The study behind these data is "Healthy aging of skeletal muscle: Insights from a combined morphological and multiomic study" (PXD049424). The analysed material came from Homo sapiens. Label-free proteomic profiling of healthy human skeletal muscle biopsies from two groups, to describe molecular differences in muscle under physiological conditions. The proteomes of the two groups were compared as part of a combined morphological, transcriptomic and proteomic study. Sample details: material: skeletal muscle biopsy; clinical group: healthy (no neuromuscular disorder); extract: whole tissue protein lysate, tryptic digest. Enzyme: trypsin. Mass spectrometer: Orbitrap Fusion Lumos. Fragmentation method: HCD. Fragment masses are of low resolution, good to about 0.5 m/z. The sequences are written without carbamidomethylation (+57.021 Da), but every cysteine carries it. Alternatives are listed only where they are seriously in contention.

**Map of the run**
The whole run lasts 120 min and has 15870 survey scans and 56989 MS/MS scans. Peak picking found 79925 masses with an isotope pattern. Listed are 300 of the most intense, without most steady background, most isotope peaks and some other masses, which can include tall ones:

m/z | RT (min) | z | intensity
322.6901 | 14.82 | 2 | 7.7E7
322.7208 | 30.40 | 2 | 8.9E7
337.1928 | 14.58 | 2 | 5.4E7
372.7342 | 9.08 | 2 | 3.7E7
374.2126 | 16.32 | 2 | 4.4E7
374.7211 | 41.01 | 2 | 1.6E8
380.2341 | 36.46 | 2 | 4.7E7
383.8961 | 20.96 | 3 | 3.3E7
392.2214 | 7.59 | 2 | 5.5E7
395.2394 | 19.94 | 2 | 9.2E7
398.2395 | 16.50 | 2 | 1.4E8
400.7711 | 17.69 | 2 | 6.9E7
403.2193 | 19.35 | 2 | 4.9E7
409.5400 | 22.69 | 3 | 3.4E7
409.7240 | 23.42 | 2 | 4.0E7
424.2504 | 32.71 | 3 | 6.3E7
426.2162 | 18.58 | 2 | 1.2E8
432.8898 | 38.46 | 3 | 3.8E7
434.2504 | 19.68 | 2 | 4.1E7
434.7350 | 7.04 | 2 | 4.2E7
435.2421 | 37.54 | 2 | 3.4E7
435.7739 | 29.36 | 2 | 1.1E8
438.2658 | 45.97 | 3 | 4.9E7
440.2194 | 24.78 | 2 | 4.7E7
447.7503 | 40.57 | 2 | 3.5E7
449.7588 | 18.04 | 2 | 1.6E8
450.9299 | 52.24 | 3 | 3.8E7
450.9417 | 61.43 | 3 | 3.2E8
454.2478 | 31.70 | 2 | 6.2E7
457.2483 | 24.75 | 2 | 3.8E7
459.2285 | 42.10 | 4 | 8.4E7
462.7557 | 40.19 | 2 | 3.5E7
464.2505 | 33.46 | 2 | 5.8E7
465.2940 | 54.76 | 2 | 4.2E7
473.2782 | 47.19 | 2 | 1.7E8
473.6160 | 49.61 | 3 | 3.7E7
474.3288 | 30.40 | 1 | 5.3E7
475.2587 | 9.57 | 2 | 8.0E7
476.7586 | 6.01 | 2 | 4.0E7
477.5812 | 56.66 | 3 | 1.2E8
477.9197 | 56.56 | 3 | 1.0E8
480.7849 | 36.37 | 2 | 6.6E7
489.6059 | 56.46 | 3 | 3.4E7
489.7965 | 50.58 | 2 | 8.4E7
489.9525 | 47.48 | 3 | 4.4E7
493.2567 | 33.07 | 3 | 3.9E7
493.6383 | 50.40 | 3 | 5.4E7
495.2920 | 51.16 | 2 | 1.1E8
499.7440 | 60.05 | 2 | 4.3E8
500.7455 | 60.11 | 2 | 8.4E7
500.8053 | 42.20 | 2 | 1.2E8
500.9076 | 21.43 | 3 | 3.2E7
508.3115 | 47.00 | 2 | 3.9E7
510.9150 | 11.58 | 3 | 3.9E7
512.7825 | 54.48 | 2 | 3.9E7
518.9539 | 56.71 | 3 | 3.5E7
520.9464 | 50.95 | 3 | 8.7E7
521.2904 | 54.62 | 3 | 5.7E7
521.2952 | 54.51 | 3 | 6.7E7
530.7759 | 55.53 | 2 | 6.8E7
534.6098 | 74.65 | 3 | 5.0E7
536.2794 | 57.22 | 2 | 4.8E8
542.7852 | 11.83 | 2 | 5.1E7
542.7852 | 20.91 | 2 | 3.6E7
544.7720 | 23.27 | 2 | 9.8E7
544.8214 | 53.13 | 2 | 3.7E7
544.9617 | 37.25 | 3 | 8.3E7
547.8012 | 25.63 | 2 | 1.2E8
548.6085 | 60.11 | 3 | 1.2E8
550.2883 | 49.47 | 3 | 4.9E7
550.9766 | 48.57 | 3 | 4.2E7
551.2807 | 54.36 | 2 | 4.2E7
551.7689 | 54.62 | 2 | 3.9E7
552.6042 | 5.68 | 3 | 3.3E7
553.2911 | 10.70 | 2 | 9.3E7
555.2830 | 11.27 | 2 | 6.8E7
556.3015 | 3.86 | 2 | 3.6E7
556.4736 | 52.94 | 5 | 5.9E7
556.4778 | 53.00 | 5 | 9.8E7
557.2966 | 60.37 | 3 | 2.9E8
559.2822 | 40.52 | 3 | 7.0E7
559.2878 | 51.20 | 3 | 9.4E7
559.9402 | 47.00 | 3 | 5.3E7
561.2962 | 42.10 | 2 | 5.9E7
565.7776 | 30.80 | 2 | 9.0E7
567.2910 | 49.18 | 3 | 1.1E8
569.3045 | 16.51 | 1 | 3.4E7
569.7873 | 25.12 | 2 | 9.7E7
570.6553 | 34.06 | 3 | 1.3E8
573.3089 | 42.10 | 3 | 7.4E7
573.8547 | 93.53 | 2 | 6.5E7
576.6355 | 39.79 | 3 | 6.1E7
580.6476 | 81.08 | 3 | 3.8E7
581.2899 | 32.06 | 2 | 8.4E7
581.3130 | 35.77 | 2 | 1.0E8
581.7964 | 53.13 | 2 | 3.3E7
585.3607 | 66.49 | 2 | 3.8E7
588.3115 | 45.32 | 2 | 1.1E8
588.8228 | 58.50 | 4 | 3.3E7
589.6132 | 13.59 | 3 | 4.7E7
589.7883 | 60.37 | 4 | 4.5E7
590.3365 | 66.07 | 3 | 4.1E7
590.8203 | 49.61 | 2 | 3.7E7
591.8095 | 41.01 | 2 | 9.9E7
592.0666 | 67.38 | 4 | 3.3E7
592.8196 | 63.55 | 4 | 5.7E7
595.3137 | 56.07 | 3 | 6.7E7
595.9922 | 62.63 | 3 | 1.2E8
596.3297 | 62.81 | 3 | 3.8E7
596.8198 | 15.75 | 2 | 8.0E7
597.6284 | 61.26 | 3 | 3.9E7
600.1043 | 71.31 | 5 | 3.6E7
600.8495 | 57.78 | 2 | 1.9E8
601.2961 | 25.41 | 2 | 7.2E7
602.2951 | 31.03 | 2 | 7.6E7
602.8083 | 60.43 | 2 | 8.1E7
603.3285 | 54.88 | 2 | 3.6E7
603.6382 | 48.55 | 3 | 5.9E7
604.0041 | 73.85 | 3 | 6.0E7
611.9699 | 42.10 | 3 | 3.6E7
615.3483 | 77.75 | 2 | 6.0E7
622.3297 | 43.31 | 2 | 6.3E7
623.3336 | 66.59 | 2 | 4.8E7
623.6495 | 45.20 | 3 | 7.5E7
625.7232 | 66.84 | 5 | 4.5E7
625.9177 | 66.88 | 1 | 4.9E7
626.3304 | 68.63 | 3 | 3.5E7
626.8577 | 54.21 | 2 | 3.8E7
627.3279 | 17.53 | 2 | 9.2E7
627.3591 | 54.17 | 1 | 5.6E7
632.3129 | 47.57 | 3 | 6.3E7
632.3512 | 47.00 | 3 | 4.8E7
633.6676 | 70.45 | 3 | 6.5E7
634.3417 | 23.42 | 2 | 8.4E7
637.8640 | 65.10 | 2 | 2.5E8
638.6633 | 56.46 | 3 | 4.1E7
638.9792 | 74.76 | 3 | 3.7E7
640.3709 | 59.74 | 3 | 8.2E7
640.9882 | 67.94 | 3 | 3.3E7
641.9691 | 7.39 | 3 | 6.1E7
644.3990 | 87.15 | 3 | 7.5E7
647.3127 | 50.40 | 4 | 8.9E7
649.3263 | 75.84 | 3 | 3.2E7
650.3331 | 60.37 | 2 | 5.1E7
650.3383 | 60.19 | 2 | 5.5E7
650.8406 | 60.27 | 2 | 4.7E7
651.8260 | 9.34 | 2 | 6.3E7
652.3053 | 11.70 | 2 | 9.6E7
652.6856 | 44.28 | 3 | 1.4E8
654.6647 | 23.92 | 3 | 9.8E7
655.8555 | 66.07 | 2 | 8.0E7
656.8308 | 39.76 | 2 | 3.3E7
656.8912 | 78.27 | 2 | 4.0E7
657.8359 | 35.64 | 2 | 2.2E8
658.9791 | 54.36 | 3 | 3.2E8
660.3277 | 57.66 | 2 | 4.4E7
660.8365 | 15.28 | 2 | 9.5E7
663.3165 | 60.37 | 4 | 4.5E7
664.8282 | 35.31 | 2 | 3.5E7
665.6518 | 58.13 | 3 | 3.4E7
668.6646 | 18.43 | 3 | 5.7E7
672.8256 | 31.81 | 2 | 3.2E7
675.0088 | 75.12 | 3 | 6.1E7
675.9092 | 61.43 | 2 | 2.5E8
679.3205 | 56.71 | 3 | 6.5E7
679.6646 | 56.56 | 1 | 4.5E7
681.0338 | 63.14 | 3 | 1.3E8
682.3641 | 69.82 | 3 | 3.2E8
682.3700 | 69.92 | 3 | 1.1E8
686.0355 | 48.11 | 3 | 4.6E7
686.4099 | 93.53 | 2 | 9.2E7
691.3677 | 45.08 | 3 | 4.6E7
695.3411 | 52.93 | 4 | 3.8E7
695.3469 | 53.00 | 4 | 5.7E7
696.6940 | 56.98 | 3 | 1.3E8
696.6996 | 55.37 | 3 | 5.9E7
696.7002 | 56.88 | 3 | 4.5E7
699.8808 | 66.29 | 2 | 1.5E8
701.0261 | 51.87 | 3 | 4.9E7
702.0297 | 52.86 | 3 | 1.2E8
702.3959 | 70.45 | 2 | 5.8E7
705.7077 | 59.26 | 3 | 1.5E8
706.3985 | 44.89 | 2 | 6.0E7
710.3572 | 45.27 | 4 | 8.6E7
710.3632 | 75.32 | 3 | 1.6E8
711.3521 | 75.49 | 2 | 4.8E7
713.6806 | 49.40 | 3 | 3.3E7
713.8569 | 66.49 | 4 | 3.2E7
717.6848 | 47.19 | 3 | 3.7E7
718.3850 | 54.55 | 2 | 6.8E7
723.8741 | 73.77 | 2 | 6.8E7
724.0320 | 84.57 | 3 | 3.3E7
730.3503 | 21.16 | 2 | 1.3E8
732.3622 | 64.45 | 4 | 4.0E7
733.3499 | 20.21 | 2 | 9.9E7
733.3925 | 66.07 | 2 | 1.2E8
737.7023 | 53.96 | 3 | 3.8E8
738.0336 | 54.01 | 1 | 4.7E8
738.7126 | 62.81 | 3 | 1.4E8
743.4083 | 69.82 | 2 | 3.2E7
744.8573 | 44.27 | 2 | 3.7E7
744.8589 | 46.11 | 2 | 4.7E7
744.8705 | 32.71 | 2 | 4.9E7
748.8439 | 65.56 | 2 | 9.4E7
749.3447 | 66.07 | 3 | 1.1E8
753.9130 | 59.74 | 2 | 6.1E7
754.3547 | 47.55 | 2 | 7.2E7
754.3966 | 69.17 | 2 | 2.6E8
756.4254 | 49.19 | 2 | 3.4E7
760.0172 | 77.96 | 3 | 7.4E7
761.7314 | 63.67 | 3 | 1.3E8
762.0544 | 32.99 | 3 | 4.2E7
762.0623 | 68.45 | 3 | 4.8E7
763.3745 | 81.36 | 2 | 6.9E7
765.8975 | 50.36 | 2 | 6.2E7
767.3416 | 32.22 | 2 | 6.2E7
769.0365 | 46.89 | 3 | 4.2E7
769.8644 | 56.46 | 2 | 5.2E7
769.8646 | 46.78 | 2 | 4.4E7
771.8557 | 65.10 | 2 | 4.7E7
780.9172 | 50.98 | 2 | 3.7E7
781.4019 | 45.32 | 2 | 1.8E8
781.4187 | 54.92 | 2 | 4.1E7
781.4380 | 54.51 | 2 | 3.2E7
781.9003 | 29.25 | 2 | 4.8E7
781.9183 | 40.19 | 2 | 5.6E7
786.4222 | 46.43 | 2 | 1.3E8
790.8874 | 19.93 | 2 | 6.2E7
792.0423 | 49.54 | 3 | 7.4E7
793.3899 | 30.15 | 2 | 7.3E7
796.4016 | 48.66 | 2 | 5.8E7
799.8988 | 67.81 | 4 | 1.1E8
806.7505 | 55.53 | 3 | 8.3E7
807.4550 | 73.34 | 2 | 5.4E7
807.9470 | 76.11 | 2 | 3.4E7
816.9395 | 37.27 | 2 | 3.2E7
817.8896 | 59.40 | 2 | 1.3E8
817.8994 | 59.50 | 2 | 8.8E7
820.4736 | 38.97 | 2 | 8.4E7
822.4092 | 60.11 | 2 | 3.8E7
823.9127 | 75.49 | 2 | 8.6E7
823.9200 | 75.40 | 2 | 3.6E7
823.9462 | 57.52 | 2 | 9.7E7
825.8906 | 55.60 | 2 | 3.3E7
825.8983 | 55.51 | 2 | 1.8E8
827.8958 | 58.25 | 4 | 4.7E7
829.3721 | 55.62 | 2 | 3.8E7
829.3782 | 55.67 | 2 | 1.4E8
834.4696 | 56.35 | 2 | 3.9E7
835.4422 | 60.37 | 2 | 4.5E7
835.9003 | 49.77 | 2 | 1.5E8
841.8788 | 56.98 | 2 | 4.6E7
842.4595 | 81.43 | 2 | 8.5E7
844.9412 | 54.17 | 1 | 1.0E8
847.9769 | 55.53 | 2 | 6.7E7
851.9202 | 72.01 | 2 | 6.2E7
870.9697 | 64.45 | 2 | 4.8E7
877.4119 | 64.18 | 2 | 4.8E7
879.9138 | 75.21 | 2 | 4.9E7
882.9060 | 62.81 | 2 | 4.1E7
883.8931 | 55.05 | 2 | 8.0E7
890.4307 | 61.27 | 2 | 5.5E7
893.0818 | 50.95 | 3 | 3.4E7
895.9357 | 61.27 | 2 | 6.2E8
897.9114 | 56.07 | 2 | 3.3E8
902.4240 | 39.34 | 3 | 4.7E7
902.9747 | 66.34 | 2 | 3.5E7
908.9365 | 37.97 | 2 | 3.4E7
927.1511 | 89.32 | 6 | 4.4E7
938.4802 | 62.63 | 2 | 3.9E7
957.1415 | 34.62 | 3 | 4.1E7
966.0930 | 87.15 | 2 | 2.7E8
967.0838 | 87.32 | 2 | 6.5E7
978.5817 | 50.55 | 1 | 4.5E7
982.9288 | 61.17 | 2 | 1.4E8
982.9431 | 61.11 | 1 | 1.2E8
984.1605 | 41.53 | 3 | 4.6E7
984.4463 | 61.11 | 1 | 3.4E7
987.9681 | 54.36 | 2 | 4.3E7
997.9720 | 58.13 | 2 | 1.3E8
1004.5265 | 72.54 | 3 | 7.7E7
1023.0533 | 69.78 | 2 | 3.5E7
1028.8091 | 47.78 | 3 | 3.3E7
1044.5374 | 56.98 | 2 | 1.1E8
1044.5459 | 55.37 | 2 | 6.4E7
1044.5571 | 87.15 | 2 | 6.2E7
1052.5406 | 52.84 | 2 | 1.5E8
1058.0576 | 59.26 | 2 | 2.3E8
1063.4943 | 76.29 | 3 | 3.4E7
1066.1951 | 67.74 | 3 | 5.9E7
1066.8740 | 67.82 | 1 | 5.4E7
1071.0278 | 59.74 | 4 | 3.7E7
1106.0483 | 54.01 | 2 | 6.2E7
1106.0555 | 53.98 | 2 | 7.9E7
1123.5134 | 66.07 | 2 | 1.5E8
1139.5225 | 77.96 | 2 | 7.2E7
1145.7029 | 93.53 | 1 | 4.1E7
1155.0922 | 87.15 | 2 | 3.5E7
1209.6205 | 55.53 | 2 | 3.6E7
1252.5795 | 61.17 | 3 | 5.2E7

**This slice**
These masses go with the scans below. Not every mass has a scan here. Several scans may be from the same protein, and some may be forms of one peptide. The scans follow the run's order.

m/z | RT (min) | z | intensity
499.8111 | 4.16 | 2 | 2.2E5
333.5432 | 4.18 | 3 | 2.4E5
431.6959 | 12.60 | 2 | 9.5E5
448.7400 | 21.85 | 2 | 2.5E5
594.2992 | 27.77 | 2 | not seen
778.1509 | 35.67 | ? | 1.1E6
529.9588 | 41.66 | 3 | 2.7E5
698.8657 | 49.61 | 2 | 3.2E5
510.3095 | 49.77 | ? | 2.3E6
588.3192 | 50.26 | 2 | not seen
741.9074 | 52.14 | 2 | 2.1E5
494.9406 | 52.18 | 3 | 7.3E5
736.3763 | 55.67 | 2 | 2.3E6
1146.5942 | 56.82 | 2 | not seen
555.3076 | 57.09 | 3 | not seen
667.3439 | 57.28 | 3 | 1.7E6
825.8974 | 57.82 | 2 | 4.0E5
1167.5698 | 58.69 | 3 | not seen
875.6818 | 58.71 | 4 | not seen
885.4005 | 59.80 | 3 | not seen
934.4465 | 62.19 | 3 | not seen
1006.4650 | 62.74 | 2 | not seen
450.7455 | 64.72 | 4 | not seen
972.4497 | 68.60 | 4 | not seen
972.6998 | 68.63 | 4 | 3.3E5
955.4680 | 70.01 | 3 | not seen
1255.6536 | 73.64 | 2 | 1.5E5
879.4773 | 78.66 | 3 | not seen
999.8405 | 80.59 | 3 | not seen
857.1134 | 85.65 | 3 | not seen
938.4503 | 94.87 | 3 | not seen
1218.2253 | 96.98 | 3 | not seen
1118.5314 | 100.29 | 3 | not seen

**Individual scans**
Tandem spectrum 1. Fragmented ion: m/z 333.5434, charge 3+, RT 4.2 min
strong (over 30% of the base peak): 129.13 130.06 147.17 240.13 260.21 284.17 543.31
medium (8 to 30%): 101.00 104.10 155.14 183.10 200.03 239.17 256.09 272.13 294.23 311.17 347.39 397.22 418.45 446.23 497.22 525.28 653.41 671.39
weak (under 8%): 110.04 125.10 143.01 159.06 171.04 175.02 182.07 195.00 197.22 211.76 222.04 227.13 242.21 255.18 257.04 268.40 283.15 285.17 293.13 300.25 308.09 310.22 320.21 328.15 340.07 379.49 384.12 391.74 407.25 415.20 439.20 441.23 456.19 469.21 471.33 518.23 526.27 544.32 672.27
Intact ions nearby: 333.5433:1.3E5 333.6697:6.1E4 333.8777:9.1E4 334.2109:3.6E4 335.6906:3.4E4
Best match: KAQKPWLK
Probability: 0.99
Interpreted peaks: 129.13 [y1-18], 543.31 [y4], 147.17 [y1], 260.21 [y2], 446.23 [y3], 200.03 [b2], 671.39 [y5], 272.13 [y4(2+)], 183.10 [b2-17], 311.17 [b3-17], 101.00 [a1 or b2(2+)], 159.06 [Imm-W], 328.15 [b3], 544.32 [y4+i], 456.19 [b4], 182.07 [b2-18], 672.27 [y5+i], 300.25 [a3]

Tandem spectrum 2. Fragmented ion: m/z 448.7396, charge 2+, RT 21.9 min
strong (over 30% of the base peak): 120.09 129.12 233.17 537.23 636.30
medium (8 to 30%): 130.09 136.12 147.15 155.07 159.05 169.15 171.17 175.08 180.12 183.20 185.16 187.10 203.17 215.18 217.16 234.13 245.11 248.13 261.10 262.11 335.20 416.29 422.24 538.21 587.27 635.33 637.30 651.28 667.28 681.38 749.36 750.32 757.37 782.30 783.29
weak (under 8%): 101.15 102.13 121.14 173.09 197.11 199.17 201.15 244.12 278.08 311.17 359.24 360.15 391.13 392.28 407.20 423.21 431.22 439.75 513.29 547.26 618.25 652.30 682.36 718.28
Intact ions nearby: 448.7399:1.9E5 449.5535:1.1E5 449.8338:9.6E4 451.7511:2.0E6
Best match: FLVDSSTK
Probability: 0.99
Interpreted peaks: 636.30 [y6], 233.17 [a2], 129.12 [y1-18], 537.23 [y5], 261.10 [b2], 422.24 [y4], 637.30 [y6+i], 749.36 [y7], 248.13 [y2], 147.15 [y1], 538.21 [y5+i], 335.20 [y3], 618.25 [y6-18], 423.21 [y4+i], 244.12 [b2-17], 439.75 [precursor-18(2+)], 360.15 [b3]

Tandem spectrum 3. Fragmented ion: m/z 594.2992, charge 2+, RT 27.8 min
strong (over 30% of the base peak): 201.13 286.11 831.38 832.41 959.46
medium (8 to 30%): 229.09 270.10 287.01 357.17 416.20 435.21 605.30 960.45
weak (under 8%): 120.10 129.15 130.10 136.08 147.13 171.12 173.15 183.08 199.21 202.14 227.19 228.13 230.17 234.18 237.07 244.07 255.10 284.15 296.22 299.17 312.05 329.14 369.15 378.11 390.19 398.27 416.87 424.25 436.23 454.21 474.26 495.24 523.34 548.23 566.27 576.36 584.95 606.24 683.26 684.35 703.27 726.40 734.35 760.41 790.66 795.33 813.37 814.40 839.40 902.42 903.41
Best match: DLGAPEGIGSGSK
Probability: 0.99
Interpreted peaks: 831.38 [y9], 286.11 [b3], 201.13 [a2], 832.41 [y9+i], 959.46 [y11], 229.09 [b2], 416.20 [y9(2+)], 605.30 [y7], 357.17 [b4], 435.21 [y5], 960.45 [y11+i], 734.35 [y8], 813.37 [y9-18], 129.15 [y1-18], 902.42 [y10], 378.11 [y4], 329.14 [a4], 606.24 [y7+i], 548.23 [y6], 147.13 [y1], 903.41 [y10+i], 234.18 [y2], 454.21 [b5]

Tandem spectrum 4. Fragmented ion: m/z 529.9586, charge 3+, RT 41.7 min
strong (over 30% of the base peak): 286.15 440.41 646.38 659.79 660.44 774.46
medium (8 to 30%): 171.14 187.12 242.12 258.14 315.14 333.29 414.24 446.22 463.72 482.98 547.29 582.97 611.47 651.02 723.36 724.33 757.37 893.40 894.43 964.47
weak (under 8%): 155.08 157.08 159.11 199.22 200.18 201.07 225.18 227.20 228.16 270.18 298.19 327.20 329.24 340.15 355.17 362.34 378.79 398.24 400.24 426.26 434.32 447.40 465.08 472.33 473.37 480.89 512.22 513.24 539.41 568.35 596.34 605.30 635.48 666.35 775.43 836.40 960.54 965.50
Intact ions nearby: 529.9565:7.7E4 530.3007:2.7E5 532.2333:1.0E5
Best match: LGVPGSLAGIGHEAGPR
Probability: 0.99
Interpreted peaks: 440.41 [y14(3+)], 659.79 [y14(2+)], 893.40 [y9], 723.36 [y7], 611.47 [y13(2+)], 964.47 [y10], 482.98 [y10(2+)], 171.14 [b2], 242.12 [a3], 582.97 [y12(2+)], 894.43 [y9+i], 651.02 [y14-18(2+)], 724.33 [y7+i], 400.24 [y4], 270.18 [b3], 512.22 [y5-17], 965.50 [y10+i], 836.40 [y8], 329.24 [y3], 666.35 [y6], 539.41 [y11(2+)], 157.08 [y1-18]

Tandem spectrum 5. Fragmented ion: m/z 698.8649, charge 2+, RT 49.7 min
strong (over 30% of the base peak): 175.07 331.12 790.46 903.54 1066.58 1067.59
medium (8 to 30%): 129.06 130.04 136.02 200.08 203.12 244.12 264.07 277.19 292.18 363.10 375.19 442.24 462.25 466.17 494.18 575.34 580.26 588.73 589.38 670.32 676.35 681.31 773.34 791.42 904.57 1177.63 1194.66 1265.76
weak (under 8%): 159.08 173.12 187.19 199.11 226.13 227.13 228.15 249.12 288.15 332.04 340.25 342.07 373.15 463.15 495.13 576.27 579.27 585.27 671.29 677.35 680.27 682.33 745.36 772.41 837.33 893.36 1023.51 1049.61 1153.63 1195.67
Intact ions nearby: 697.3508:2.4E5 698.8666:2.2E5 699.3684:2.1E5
Best match: MAQYINTISSLR
Probability: 0.99
Interpreted peaks: 790.46 [y7], 1066.58 [y9], 903.54 [y8], 331.12 [b3], 1067.59 [y9+i], 175.07 [y1 or a2], 462.25 [y4], 791.42 [y7+i], 676.35 [y6], 904.57 [y8+i], 1194.66 [y10], 494.18 [b4], 575.34 [y5], 203.12 [b2], 136.02 [Imm-Y], 466.17 [a4], 773.34 [y7-17], 375.19 [y3], 1177.63 [y10-17], 1265.76 [y11], 772.41 [y7-18], 1195.67 [y10+i], 495.13 [b4+i], 677.35 [y6+i], 463.15 [y4+i], 1049.61 [y9-17], 576.27 [y5+i], 288.15 [y2], 579.27 [a5]

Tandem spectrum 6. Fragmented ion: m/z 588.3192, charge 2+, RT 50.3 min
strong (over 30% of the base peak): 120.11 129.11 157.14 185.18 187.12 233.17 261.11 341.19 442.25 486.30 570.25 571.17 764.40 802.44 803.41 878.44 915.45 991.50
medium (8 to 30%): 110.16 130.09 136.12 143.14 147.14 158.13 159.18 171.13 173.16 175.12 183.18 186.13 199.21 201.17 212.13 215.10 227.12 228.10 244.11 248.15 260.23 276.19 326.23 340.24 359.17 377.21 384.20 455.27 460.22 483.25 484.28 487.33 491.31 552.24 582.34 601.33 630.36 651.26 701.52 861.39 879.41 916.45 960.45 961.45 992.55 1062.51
Best match: FLLGDGSPEIK
Probability: 0.95
Interpreted peaks: 486.30 [y4], 233.17 [a2], 915.45 [y9], 802.44 [y8], 129.11 [y1-18], 261.11 [b2], 803.41 [y8+i], 147.14 [y1], 630.36 [y6], 487.33 [y4+i], 260.23 [y2]

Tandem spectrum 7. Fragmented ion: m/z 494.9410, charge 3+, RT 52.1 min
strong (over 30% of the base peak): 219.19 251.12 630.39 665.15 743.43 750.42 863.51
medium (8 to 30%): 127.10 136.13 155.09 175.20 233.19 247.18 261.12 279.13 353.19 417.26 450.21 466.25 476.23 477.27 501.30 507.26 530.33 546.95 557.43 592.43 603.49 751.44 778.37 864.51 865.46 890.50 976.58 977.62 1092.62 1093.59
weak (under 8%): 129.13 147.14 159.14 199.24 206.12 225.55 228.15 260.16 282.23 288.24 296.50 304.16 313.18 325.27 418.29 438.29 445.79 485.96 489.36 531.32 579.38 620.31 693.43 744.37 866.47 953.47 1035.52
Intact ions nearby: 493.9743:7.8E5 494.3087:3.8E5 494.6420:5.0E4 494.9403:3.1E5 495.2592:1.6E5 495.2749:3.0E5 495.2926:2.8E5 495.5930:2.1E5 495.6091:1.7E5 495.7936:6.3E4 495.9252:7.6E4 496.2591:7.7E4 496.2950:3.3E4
Best match: GPGSAHILGYLIER
Probability: 0.99
Interpreted peaks: 750.42 [y6], 863.51 [y7], 665.15 [y12(2+)], 127.10 [a2], 417.26 [y3], 530.33 [y4], 976.58 [y8], 864.51 [y7+i], 751.44 [y6+i], 175.20 [y1], 477.27 [b10(2+)], 507.26 [b6], 155.09 [b2], 557.43 [y9(2+)], 977.62 [y8+i], 476.23 [y13(3+)], 136.13 [Imm-Y], 304.16 [y2], 693.43 [y5], 953.47 [b10], 620.31 [b7], 418.29 [y3+i], 531.32 [y4+i]

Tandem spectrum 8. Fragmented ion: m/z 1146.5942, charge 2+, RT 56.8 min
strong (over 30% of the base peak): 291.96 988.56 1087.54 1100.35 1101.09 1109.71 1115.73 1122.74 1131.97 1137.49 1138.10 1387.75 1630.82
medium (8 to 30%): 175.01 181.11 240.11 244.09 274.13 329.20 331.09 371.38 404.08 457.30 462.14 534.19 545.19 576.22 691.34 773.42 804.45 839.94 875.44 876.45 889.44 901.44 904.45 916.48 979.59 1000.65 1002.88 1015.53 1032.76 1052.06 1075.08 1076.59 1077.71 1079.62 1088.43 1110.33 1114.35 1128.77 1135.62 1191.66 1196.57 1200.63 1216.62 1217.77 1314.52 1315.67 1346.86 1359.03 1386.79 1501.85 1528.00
Best match: YQLEKEDAVEVLAIDNTSVR
Probability: 0.99
Interpreted peaks: 291.96 [b2], 988.56 [y9], 1630.82 [y15], 1137.49 [precursor-18(2+)], 1087.54 [y10], 1216.62 [y11], 576.22 [y5], 691.34 [y6], 875.44 [y8], 1076.59 [b9], 1501.85 [y14], 175.01 [y1], 1315.67 [y12], 889.44 [b7-17], 773.42 [b6-18], 274.13 [y2 or b2-18], 1077.71 [b9+i], 1386.79 [y13], 1088.43 [y10+i], 534.19 [b4], 1217.77 [y11+i], 804.45 [y7], 462.14 [y4]

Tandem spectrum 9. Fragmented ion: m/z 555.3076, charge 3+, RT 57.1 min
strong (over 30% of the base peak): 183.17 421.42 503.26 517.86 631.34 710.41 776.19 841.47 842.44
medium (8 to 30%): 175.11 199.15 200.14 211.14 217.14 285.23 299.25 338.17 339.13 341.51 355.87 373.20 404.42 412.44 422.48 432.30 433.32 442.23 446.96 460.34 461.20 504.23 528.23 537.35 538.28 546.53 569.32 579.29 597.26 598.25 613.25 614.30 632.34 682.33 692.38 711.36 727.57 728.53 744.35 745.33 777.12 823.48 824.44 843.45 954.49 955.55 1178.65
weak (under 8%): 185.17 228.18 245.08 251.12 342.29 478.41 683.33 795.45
Best match: IPFQSHLPIQAAWR
Probability: 0.99
Interpreted peaks: 841.47 [y7], 631.34 [y5], 842.44 [y7+i], 710.41 [b6], 421.42 [y7(2+)], 776.19 [y13(2+)], 183.17 [a2], 503.26 [y4], 355.87 [b6(2+)], 632.34 [y5+i], 711.36 [b6+i], 727.57 [y12(2+)], 823.48 [b7], 211.14 [b2], 744.35 [y6], 432.30 [y3], 954.49 [y8], 412.44 [b7(2+)], 682.33 [a6], 504.23 [y4+i], 175.11 [y1], 692.38 [b6-18], 1178.65 [y10], 955.55 [y8+i], 546.53 [y9(2+)], 795.45 [a7]

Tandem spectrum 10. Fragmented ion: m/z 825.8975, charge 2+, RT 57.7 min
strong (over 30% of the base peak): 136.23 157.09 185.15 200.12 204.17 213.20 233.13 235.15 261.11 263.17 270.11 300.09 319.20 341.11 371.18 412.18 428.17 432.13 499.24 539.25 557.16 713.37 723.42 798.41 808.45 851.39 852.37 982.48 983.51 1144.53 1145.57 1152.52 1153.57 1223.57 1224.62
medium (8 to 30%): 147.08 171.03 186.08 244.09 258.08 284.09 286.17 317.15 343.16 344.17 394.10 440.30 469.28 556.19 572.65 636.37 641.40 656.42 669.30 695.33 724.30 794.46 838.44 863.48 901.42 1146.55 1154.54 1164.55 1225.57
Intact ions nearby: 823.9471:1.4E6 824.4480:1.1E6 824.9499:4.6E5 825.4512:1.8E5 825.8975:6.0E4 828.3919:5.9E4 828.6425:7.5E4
Best match: SPDQAGIMGASGFLDGK
Probability: 0.99
Interpreted peaks: 982.48 [y10], 1152.52 [y12], 983.51 [y10+i], 851.39 [y9], 428.17 [b4], 185.15 [b2], 499.24 [b5], 1223.57 [y13], 204.17 [y2], 157.09 [a2], 319.20 [y3], 723.42 [y7], 539.25 [b6-17], 300.09 [b3], 432.13 [y4], 147.08 [y1], 641.40 [a7], 636.37 [y6], 556.19 [b6], 669.30 [b7], 794.46 [y8]

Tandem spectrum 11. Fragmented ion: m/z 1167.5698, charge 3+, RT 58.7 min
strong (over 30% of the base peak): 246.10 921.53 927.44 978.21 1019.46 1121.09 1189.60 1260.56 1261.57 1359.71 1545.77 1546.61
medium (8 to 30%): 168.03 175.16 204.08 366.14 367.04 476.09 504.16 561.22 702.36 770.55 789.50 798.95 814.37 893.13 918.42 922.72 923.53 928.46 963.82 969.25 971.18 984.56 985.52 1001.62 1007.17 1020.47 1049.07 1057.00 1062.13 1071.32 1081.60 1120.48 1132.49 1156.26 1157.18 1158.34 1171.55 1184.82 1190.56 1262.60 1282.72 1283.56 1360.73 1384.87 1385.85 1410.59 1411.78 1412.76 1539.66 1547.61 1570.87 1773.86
Best match: TGAHHGPGVLGPSGGQEGMGGIWVAGLTESGQGVDAR via the M+1 peak
Probability: 0.99
Interpreted peaks: 1260.56 [y13], 1189.60 [y12], 921.53 [b21(2+)], 1019.46 [y10], 1261.57 [y13+i], 1359.71 [y14], 1545.77 [y15], 246.10 [y2], 978.21 [b22(2+)], 1546.61 [y15+i], 927.44 [b10], 1071.32 [b23(2+)], 1190.56 [y12+i], 789.50 [y8], 798.95 [b18(2+)], 918.42 [y9], 702.36 [y7], 1156.26 [b25(2+)], 1184.82 [b26(2+)], 814.37 [b9], 1020.47 [y10+i], 984.56 [b11], 1132.49 [y11], 928.46 [b10+i], 893.13 [b20(2+)], 1282.72 [b28-18(2+) or b15], 1360.73 [y14+i], 1410.59 [b16], 1539.66 [b17], 561.22 [b6], 1062.13 [b23-18(2+)], 770.55 [b17(2+)], 504.16 [b5], 175.16 [y1], 1120.48 [b24(2+)], 985.52 [b11+i], 1171.55 [y12-18], 1081.60 [b12]

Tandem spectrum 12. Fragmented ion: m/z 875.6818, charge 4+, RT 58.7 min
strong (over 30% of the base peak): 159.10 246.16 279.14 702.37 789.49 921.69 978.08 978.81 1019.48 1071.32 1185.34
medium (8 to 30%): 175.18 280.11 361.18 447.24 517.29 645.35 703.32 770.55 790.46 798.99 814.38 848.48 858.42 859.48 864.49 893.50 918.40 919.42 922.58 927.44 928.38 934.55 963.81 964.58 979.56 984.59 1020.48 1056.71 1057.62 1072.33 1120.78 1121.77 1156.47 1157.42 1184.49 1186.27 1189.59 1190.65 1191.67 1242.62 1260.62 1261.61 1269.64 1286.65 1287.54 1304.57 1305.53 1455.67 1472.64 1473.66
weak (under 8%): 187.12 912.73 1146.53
Best match: TGAHHGPGVLGPSGGQEGMGGIWVAGLTESGQGVDAR
Probability: 0.90
Interpreted peaks: 978.08 [b22(2+)], 921.69 [b21(2+)], 1019.48 [y10], 789.49 [y8], 1071.32 [b23(2+)], 246.16 [y2], 702.37 [y7], 918.40 [y9], 1189.59 [y12], 1120.78 [b24(2+)], 1190.65 [y12+i], 1020.48 [y10+i], 858.42 [y17(2+)], 919.42 [y9+i], 517.29 [y5], 790.46 [y8+i], 1260.62 [y13], 927.44 [b10], 361.18 [y3], 703.32 [y7+i], 1261.61 [y13+i], 1184.49 [b26(2+)], 798.99 [b18(2+)], 814.38 [b9], 928.38 [b10+i], 1242.62 [y13-18], 1156.47 [b25(2+)], 984.59 [b11], 175.18 [y1], 645.35 [y6], 770.55 [b17(2+)], 864.49 [b19(2+)]

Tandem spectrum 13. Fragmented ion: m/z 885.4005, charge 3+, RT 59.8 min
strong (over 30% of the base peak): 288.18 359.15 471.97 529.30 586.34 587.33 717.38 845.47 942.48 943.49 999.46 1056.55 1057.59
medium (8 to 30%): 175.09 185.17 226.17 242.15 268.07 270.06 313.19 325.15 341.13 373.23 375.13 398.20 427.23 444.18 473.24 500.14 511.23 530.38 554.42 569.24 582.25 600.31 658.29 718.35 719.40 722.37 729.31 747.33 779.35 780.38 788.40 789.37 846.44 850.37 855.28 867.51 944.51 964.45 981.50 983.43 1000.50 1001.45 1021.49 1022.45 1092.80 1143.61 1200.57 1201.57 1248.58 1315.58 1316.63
Best match: ASEALGAFGEGGYEDGSGGPGAMGPGSLR
Probability: 0.99
Interpreted peaks: 586.34 [y6], 471.97 [y10(2+)], 942.48 [y10], 717.38 [y7], 1056.55 [y12], 529.30 [y5 or b6], 359.15 [b4], 943.49 [y10+i], 999.46 [y11], 288.18 [y2], 845.47 [y9], 1057.59 [y12+i], 587.33 [y6+i], 718.35 [y7+i], 788.40 [y8], 1200.57 [y14], 511.23 [b6-18 or y5-18], 1000.50 [y11+i], 1315.58 [y15], 270.06 [b3-18], 175.09 [y1], 341.13 [b4-18], 600.31 [b7], 1316.63 [y15+i], 1201.57 [y14+i], 789.37 [y8+i], 1143.61 [y13], 582.25 [b7-18], 729.31 [b8-18], 846.44 [y9+i], 981.50 [y11-18], 747.33 [b8], 658.29 [y15(2+)], 375.13 [y3], 1248.58 [y27(2+)]

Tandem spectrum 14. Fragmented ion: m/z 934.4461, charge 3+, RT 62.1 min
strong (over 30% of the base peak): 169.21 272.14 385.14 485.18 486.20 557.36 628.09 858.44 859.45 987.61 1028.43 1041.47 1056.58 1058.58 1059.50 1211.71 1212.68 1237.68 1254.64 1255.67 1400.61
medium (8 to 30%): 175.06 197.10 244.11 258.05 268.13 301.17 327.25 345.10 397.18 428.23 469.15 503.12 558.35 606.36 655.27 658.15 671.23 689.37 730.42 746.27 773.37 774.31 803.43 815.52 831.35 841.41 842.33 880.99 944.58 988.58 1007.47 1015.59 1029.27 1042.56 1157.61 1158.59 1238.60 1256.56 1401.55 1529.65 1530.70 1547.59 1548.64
Best match: GTADSAWGPGQEGEGFPVAEGSR[Deamidated]ATLPR
Probability: 0.90
Interpreted peaks: 1254.64 [y12], 1058.58 [y10], 272.14 [y2], 1255.67 [y12+i], 858.44 [y8], 987.61 [y9], 628.09 [y12(2+)], 485.18 [b6-18], 557.36 [y5], 1059.50 [y10+i], 859.45 [y8+i], 1237.68 [y12-17], 385.14 [y3], 1028.43 [b11], 1041.47 [y10-17], 1400.61 [b15], 1157.61 [y11], 671.23 [b7-18], 841.41 [y8-17], 1547.59 [b16], 1401.55 [b15+i], 1029.27 [b11+i], 503.12 [b6], 175.06 [y1], 988.58 [y9+i], 689.37 [b7], 558.35 [y5+i], 1238.60 [y12-17+i], 1529.65 [b16-18], 746.27 [b8], 345.10 [b4], 1042.56 [y10-17+i], 1530.70 [b16-18+i], 1548.64 [b16+i]

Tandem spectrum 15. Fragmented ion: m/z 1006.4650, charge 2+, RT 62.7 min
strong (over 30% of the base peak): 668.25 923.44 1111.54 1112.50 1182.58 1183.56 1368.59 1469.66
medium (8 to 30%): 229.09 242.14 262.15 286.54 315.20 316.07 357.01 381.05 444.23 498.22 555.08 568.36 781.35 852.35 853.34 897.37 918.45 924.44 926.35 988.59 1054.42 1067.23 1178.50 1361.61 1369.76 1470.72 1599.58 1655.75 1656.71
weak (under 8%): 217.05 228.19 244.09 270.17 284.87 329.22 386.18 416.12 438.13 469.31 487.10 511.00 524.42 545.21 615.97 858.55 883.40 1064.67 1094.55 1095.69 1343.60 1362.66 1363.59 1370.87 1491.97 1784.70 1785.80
Best match: GAVEGETWAGMAALGSGYER
Probability: 0.99
Interpreted peaks: 1111.54 [y11], 1182.58 [y12], 1368.59 [y13], 923.44 [y9], 1469.66 [y14], 668.25 [y6], 1183.56 [y12+i], 1112.50 [y11+i], 852.35 [y8], 781.35 [y7], 1054.42 [y10], 1369.76 [y13+i], 1470.72 [y14+i], 1655.75 [y16], 924.44 [y9+i], 853.34 [y8+i], 1656.71 [y16+i], 357.01 [b4], 1784.70 [y17], 883.40 [b9-18], 228.19 [b3], 1785.80 [y17+i], 386.18 [a5], 1094.55 [y11-17], 329.22 [a4]

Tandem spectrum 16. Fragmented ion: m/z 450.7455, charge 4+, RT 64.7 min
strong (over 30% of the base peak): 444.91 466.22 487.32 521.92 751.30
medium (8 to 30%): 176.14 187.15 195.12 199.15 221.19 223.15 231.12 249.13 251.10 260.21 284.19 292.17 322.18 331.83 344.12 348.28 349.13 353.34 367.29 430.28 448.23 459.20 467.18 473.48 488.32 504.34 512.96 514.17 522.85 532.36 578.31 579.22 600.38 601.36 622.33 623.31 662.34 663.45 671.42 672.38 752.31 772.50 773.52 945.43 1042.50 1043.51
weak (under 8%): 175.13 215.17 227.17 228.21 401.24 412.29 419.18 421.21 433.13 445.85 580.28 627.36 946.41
Best match: FTLLGILPGHEYHFR
Probability: 0.99
Interpreted peaks: 521.92 [y8(2+)], 444.91 [y6(2+)], 751.30 [y5], 473.48 [y7(2+)], 622.33 [y4], 1042.50 [y8], 671.42 [b12(2+)], 752.31 [y5+i], 221.19 [a2], 1043.51 [y8+i], 945.43 [y7], 231.12 [b2-18], 532.36 [b5], 459.20 [y3], 249.13 [b2], 344.12 [b3-18], 322.18 [y2], 504.34 [a5], 623.31 [y4+i], 578.31 [y9(2+)], 946.41 [y7+i], 627.36 [b6-18], 175.13 [y1], 419.18 [b8-18(2+)]

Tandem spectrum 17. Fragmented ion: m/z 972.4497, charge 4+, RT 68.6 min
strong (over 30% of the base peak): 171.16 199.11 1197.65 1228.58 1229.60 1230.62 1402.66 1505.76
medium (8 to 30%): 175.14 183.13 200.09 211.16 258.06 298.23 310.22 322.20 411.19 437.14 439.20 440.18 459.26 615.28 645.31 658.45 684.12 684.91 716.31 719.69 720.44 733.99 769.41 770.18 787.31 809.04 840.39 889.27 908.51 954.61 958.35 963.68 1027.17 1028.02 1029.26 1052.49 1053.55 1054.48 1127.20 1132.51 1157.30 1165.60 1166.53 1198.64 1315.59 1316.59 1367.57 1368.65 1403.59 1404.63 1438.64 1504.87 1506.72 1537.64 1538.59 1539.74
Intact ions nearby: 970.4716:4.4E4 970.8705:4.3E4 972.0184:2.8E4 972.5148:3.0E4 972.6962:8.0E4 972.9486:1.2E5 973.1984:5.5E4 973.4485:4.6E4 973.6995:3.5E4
Best match: VVVPLAETHCEEQGDAVFECTLSSPCPSAAWHFR
Probability: 0.99
Interpreted peaks: 199.11 [b2], 1228.58 [y10], 171.16 [a2], 1229.60 [y10+i], 1197.65 [y31(3+) or y21(2+)], 1402.66 [y12], 1403.59 [y12+i], 1315.59 [y11], 769.41 [y6-18], 1316.59 [y11+i], 1027.17 [y17(2+) or y26(3+)], 459.26 [y3], 809.04 [y14(2+)], 298.23 [b3], 716.31 [y5], 1127.20 [b20-18(2+) or y29(3+)], 175.14 [y1], 322.20 [y2], 645.31 [y4], 658.45 [y11(2+)], 787.31 [y6]

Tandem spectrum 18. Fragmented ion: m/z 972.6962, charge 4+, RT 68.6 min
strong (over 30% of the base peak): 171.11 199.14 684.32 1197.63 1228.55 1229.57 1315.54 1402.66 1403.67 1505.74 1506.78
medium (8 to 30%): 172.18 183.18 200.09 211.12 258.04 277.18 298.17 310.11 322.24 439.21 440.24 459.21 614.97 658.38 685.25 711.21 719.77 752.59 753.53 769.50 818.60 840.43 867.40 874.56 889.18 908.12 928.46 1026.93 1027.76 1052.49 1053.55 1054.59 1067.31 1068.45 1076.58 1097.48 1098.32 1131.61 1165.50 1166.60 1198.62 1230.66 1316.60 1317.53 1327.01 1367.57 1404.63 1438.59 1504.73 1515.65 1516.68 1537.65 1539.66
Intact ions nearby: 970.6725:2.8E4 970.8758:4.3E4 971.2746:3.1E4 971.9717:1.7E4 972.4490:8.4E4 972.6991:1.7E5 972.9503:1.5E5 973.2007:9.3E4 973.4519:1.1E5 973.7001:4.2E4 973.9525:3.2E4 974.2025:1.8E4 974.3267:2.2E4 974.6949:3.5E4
Best match: VVVPLAETHCEEQGDAVFECTLSSPCPSAAWHFR via the M+1 peak
Probability: 0.85
Interpreted peaks: 199.14 [b2], 1228.55 [y10], 171.11 [a2], 1197.63 [y31(3+) or y21(2+)], 1229.57 [y10+i], 1403.67 [y12+i], 1402.66 [y12], 1315.54 [y11], 1316.60 [y11+i], 614.97 [y10(2+)], 1515.65 [y13], 459.21 [y3], 658.38 [y11(2+)], 1131.61 [y9], 1026.93 [y17(2+) or y26(3+)], 298.17 [b3], 1539.66 [y26(2+)], 1076.58 [y18(2+)], 322.24 [y2], 1516.68 [y13+i], 889.18 [y15(2+)], 1327.01 [y23(2+)], 874.56 [y7]

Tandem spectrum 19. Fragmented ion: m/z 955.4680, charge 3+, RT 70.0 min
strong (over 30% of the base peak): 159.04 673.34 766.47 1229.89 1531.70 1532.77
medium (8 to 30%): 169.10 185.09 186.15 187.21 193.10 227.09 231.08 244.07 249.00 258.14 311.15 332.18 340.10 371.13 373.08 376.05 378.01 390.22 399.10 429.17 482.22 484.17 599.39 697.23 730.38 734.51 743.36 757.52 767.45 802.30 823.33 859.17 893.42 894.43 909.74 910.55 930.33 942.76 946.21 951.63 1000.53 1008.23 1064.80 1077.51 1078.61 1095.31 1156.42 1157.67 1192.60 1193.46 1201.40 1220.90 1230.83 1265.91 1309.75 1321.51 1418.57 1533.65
Best match: GYWGSGELLEQIPGGKDFQEPSISGGR
Probability: 0.98
Interpreted peaks: 1531.70 [y15], 766.47 [y15(2+)], 159.04 [Imm-W], 673.34 [y7], 1532.77 [y15+i], 1229.89 [y24(2+)], 757.52 [y15-18(2+)], 802.30 [y8], 1201.40 [y23(2+)], 1008.23 [y19(2+)], 951.63 [y18(2+)], 1077.51 [y10], 894.43 [b17(2+)], 1157.67 [y22(2+)], 193.10 [a2], 823.33 [y16(2+)], 930.33 [y9], 376.05 [y4], 1064.80 [y20(2+)]

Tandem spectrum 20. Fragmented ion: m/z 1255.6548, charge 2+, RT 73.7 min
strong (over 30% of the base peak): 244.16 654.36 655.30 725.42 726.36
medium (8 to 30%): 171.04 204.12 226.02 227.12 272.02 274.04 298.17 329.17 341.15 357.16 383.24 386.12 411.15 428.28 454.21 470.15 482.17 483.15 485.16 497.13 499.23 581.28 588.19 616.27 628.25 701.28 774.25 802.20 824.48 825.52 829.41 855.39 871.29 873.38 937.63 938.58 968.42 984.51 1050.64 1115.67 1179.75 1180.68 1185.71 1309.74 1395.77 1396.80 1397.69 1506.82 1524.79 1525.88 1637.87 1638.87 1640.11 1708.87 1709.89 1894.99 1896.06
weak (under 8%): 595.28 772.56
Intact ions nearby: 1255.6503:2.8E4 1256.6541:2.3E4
Best match: AVTSEGAGEALESEEILVAPEALPK
Probability: 0.90
Interpreted peaks: 654.36 [y6], 725.42 [y7], 244.16 [y2 or a3], 726.36 [y7+i], 655.30 [y6+i], 1395.77 [y13], 937.63 [y9], 1396.80 [y13+i], 824.48 [y8], 411.15 [y4-17], 357.16 [y3], 428.28 [y4], 1524.79 [y14], 802.20 [b9], 1637.87 [y15], 938.58 [y9+i], 1708.87 [y16], 1709.89 [y16+i], 873.38 [b10], 1894.99 [y18], 341.15 [b4-18], 171.04 [b2], 616.27 [b7], 825.52 [y8+i], 1050.64 [y10], 227.12 [y2-17], 968.42 [b11-18], 1638.87 [y15+i], 855.39 [b10-18], 470.15 [b5-18], 1506.82 [y14-18], 1179.75 [y11], 272.02 [b3]

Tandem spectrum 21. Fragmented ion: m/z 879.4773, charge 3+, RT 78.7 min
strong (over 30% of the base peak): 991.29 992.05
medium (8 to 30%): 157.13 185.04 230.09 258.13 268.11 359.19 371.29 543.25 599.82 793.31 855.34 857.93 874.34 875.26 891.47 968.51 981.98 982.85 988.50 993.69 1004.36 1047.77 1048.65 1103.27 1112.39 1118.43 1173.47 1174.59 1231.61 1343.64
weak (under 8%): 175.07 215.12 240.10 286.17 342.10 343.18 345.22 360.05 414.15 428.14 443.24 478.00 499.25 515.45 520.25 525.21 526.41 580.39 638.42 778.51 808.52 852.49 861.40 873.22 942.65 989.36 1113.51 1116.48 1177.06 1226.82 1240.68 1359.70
Best match: AITQELPGLLGSLGLGKNPGALNCDK
Probability: 0.99
Interpreted peaks: 991.29 [y20(2+)], 874.34 [y8], 1112.39 [y22(2+)], 1047.77 [y21(2+)], 543.25 [b5], 157.13 [a2], 857.93 [y17(2+)], 185.04 [b2], 875.26 [y8+i], 1173.47 [y11], 268.11 [b3-18], 793.31 [b8-17], 1343.64 [y13], 258.13 [a3], 1174.59 [y11+i], 988.50 [y9], 981.98 [y20-18(2+)], 1103.27 [y22-18(2+)], 1116.48 [y10], 525.21 [b5-18], 414.15 [b4], 1226.82 [y24(2+)], 286.17 [b3], 942.65 [y19(2+)], 989.36 [y9+i]

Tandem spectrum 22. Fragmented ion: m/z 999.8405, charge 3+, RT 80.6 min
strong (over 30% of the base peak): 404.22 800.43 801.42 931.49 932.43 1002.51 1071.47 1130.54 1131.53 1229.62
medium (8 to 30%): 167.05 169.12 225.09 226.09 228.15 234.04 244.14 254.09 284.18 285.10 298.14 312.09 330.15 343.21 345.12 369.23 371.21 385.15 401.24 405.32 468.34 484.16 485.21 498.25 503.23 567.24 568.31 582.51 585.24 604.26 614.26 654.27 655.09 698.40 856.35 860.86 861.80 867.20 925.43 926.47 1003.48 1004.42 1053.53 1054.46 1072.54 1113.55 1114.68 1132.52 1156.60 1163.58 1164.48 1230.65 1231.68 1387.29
Best match: VTAVNEGGQSQPSALDTLVQAMPVTVCPK
Probability: 0.99
Interpreted peaks: 800.43 [y7], 931.49 [y8], 1002.51 [y9], 1229.62 [y11], 801.42 [y7+i], 404.22 [y3], 1071.47 [b11], 1130.54 [y10], 932.43 [y8+i], 1054.46 [b11-17], 244.14 [y2], 1003.48 [y9+i], 1230.65 [y11+i], 856.35 [b9], 1072.54 [b11+i], 254.09 [b3-18], 1113.55 [y10-17], 604.26 [y5], 925.43 [b10-18 or b19-18(2+)], 614.26 [b6], 1053.53 [b11-18], 371.21 [b4], 1114.68 [y10-17+i], 503.23 [y4], 405.32 [y3+i], 654.27 [b7-17]

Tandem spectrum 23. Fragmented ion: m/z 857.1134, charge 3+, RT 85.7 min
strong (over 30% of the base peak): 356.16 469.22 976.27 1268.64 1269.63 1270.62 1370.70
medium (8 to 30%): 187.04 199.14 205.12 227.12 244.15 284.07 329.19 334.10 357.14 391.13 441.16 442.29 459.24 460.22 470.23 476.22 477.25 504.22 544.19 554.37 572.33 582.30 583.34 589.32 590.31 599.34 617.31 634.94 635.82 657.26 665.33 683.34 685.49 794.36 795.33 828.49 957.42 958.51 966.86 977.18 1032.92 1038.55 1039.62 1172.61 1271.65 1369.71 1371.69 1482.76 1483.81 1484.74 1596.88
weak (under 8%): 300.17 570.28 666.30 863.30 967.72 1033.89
Best match: not identified

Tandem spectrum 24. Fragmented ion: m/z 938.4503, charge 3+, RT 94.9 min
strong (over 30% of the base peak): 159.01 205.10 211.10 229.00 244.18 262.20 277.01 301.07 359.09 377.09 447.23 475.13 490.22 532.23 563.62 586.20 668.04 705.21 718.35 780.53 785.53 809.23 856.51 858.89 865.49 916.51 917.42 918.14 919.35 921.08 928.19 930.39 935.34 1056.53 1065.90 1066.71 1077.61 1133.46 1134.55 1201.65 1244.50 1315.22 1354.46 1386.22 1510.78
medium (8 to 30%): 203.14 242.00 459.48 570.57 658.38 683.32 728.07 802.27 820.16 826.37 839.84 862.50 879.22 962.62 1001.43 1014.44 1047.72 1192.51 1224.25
Best match: no confident match

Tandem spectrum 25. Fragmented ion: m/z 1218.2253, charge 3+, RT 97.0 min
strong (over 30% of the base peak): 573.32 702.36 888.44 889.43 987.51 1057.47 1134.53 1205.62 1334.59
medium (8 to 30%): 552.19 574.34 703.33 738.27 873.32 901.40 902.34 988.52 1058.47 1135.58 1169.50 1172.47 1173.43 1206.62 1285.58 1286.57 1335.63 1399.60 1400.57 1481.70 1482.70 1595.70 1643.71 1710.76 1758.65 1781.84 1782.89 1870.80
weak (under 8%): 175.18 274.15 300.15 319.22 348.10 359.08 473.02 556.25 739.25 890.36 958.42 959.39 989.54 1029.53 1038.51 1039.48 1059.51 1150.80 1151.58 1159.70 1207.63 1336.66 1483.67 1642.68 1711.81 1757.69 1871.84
Best match: HAQGGTWYGVDINNEDIADNFEAFVWEPAMVR via the M+1 peak
Probability: 0.75
Alternatives: HAQGGTWYGVDIN[Deamidated]NEDIADNFEAFVWEPAMVR (confidence 0.05); HAQGGTWYGVDINN[Deamidated]EDIADNFEAFVWEPAMVR (confidence 0.05)
Interpreted peaks for the first candidate: 573.32 [y5], 888.44 [y7], 1134.53 [y9], 987.51 [y8], 702.36 [y6], 1057.47 [b10], 889.43 [y7+i], 1205.62 [y10], 1334.59 [y11], 901.40 [b8], 1135.58 [y9+i], 1172.47 [b11], 1058.47 [b10+i], 1285.58 [b12], 988.52 [y8+i], 574.34 [y5+i], 1206.62 [y10+i], 1286.57 [b12+i], 738.27 [b7], 1335.63 [y11+i], 1481.70 [y12], 703.33 [y6+i], 1781.84 [y15], 1710.76 [y14], 1173.43 [b11+i], 1399.60 [b13], 1482.70 [y12+i], 902.34 [b8+i], 1782.89 [y15+i], 1400.57 [b13+i], 1758.65 [b16+i], 552.19 [b6], 1595.70 [y13], 873.32 [a8], 1870.80 [b17], 1039.48 [b10-18], 1871.84 [b17+i], 1757.69 [b16], 1711.81 [y14+i], 175.18 [y1], 274.15 [y2], 958.42 [b9], 556.25 [y5-17], 1159.70 [b21(2+)], 739.25 [b7+i], 1642.68 [b15], 319.22 [b3-18]

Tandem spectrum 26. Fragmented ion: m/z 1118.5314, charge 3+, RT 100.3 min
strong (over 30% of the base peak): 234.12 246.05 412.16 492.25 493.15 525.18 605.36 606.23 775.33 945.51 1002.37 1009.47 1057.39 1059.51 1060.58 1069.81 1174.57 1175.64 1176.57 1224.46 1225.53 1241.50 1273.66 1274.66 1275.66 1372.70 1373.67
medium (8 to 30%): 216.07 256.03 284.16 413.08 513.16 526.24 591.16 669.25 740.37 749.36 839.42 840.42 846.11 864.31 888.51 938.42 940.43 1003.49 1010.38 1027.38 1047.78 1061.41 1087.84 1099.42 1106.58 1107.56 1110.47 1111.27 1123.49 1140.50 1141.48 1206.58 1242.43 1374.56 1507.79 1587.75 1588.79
Best match: MNEDTGTDYITPWQ[Deamidated]LSQVVDGGGIGIIEESK
Probability: 0.45
Alternatives: MNEDTGTDYITPWQLSQ[Deamidated]VVDGGGIGIIEESK (confidence 0.35)
Interpreted peaks for the first candidate: 1274.66 [y13+i], 1273.66 [y13], 1059.51 [y11], 1174.57 [y12], 775.33 [y7], 1175.64 [y12+i], 1057.39 [y20(2+)], 492.25 [y4], 1241.50 [b11], 605.36 [y5], 1060.58 [y11+i], 1372.70 [y14], 234.12 [y2], 945.51 [y9], 246.05 [b2], 1002.37 [y10], 1224.46 [b11-17 or b23-18(2+)], 1107.56 [y21(2+)], 1027.38 [b9], 1242.43 [b11+i], 1123.49 [b10-17], 864.31 [b8], 1587.75 [y16], 1003.49 [y10+i], 1588.79 [y16+i], 1140.50 [b10], 888.51 [y8], 591.16 [b5], 749.36 [b7], 216.07 [y2-18]

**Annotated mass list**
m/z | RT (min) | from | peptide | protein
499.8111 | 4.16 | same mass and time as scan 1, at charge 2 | KAQKPWLK | PACSIN3
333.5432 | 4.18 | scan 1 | KAQKPWLK | PACSIN3
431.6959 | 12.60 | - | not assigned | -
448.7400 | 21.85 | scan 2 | FLVDSSTK | IGFN1 (or a close relative)
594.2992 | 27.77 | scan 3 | DLGAPEGIGSGSK | IGFN1
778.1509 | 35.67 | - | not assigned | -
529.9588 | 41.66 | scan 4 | LGVPGSLAGIGHEAGPR | IGFN1
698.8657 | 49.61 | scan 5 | MAQYINTISSLR | IGFN1 (or a close relative)
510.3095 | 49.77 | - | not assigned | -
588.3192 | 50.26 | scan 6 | FLLGDGSPEIK | IGFN1
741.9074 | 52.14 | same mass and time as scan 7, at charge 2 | GPGSAHILGYLIER | IGFN1 (or a close relative)
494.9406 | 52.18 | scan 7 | GPGSAHILGYLIER | IGFN1 (or a close relative)
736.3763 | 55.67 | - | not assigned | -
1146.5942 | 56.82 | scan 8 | YQLEKEDAVEVLAIDNTSVR | MMUT
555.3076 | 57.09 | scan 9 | IPFQSHLPIQAAWR | IGFN1 (or a close relative)
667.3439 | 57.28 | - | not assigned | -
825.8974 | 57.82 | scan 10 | SPDQAGIMGASGFLDGK | IGFN1
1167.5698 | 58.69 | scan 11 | TGAHHGPGVLGPSGGQEGMGGIWVAGLTESGQGVDAR via the M+1 peak | IGFN1
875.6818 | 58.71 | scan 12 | TGAHHGPGVLGPSGGQEGMGGIWVAGLTESGQGVDAR | IGFN1
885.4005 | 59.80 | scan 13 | ASEALGAFGEGGYEDGSGGPGAMGPGSLR | IGFN1
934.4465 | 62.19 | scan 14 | GTADSAWGPGQEGEGFPVAEGSR[Deamidated]ATLPR | IGFN1
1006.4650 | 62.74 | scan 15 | GAVEGETWAGMAALGSGYER | IGFN1
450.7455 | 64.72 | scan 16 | FTLLGILPGHEYHFR | IGFN1 (or a close relative)
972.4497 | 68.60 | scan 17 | VVVPLAETHCEEQGDAVFECTLSSPCPSAAWHFR | IGFN1 (or a close relative)
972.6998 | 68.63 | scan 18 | VVVPLAETHCEEQGDAVFECTLSSPCPSAAWHFR via the M+1 peak | IGFN1 (or a close relative)
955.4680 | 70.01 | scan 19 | GYWGSGELLEQIPGGKDFQEPSISGGR | IGFN1
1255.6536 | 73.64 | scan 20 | AVTSEGAGEALESEEILVAPEALPK | IGFN1 (or a close relative)
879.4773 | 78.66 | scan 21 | AITQELPGLLGSLGLGKNPGALNCDK | SRL
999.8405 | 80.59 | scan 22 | VTAVNEGGQSQPSALDTLVQAMPVTVCPK | IGFN1 (or a close relative)
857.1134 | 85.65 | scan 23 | not assigned | -
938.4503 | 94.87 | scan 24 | not assigned | -
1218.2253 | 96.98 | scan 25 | HAQGGTWYGVDINNEDIADNFEAFVWEPAMVR via the M+1 peak (modification uncertain) | CCT7
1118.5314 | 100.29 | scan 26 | MNEDTGTDYITPWQ[Deamidated]LSQVVDGGGIGIIEESK (site uncertain) | PTGR2

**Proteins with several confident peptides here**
- Scans 2, 3, 4, 5, 6, 7, 9, 10, 11, 12, 13, 14, 15, 16, 17, 18, 19, 20 and 22: 17 peptides of Isoform 5 of Immunoglobulin-like and fibronectin type III domain-containing protein 1 (IGFN1, Q86VF2-5). These scans cover residues 209-220, 311-344, 477-504, 710-736, 738-748, 850-886, 1129-1157, 2001-2013, 2365-2381, 2515-2551, 3027-3040, 3178-3202, 3226-3239, 3376-3412 and 3556-3570 of its 3708 residues. 8 of the peptides could also come from a close relative.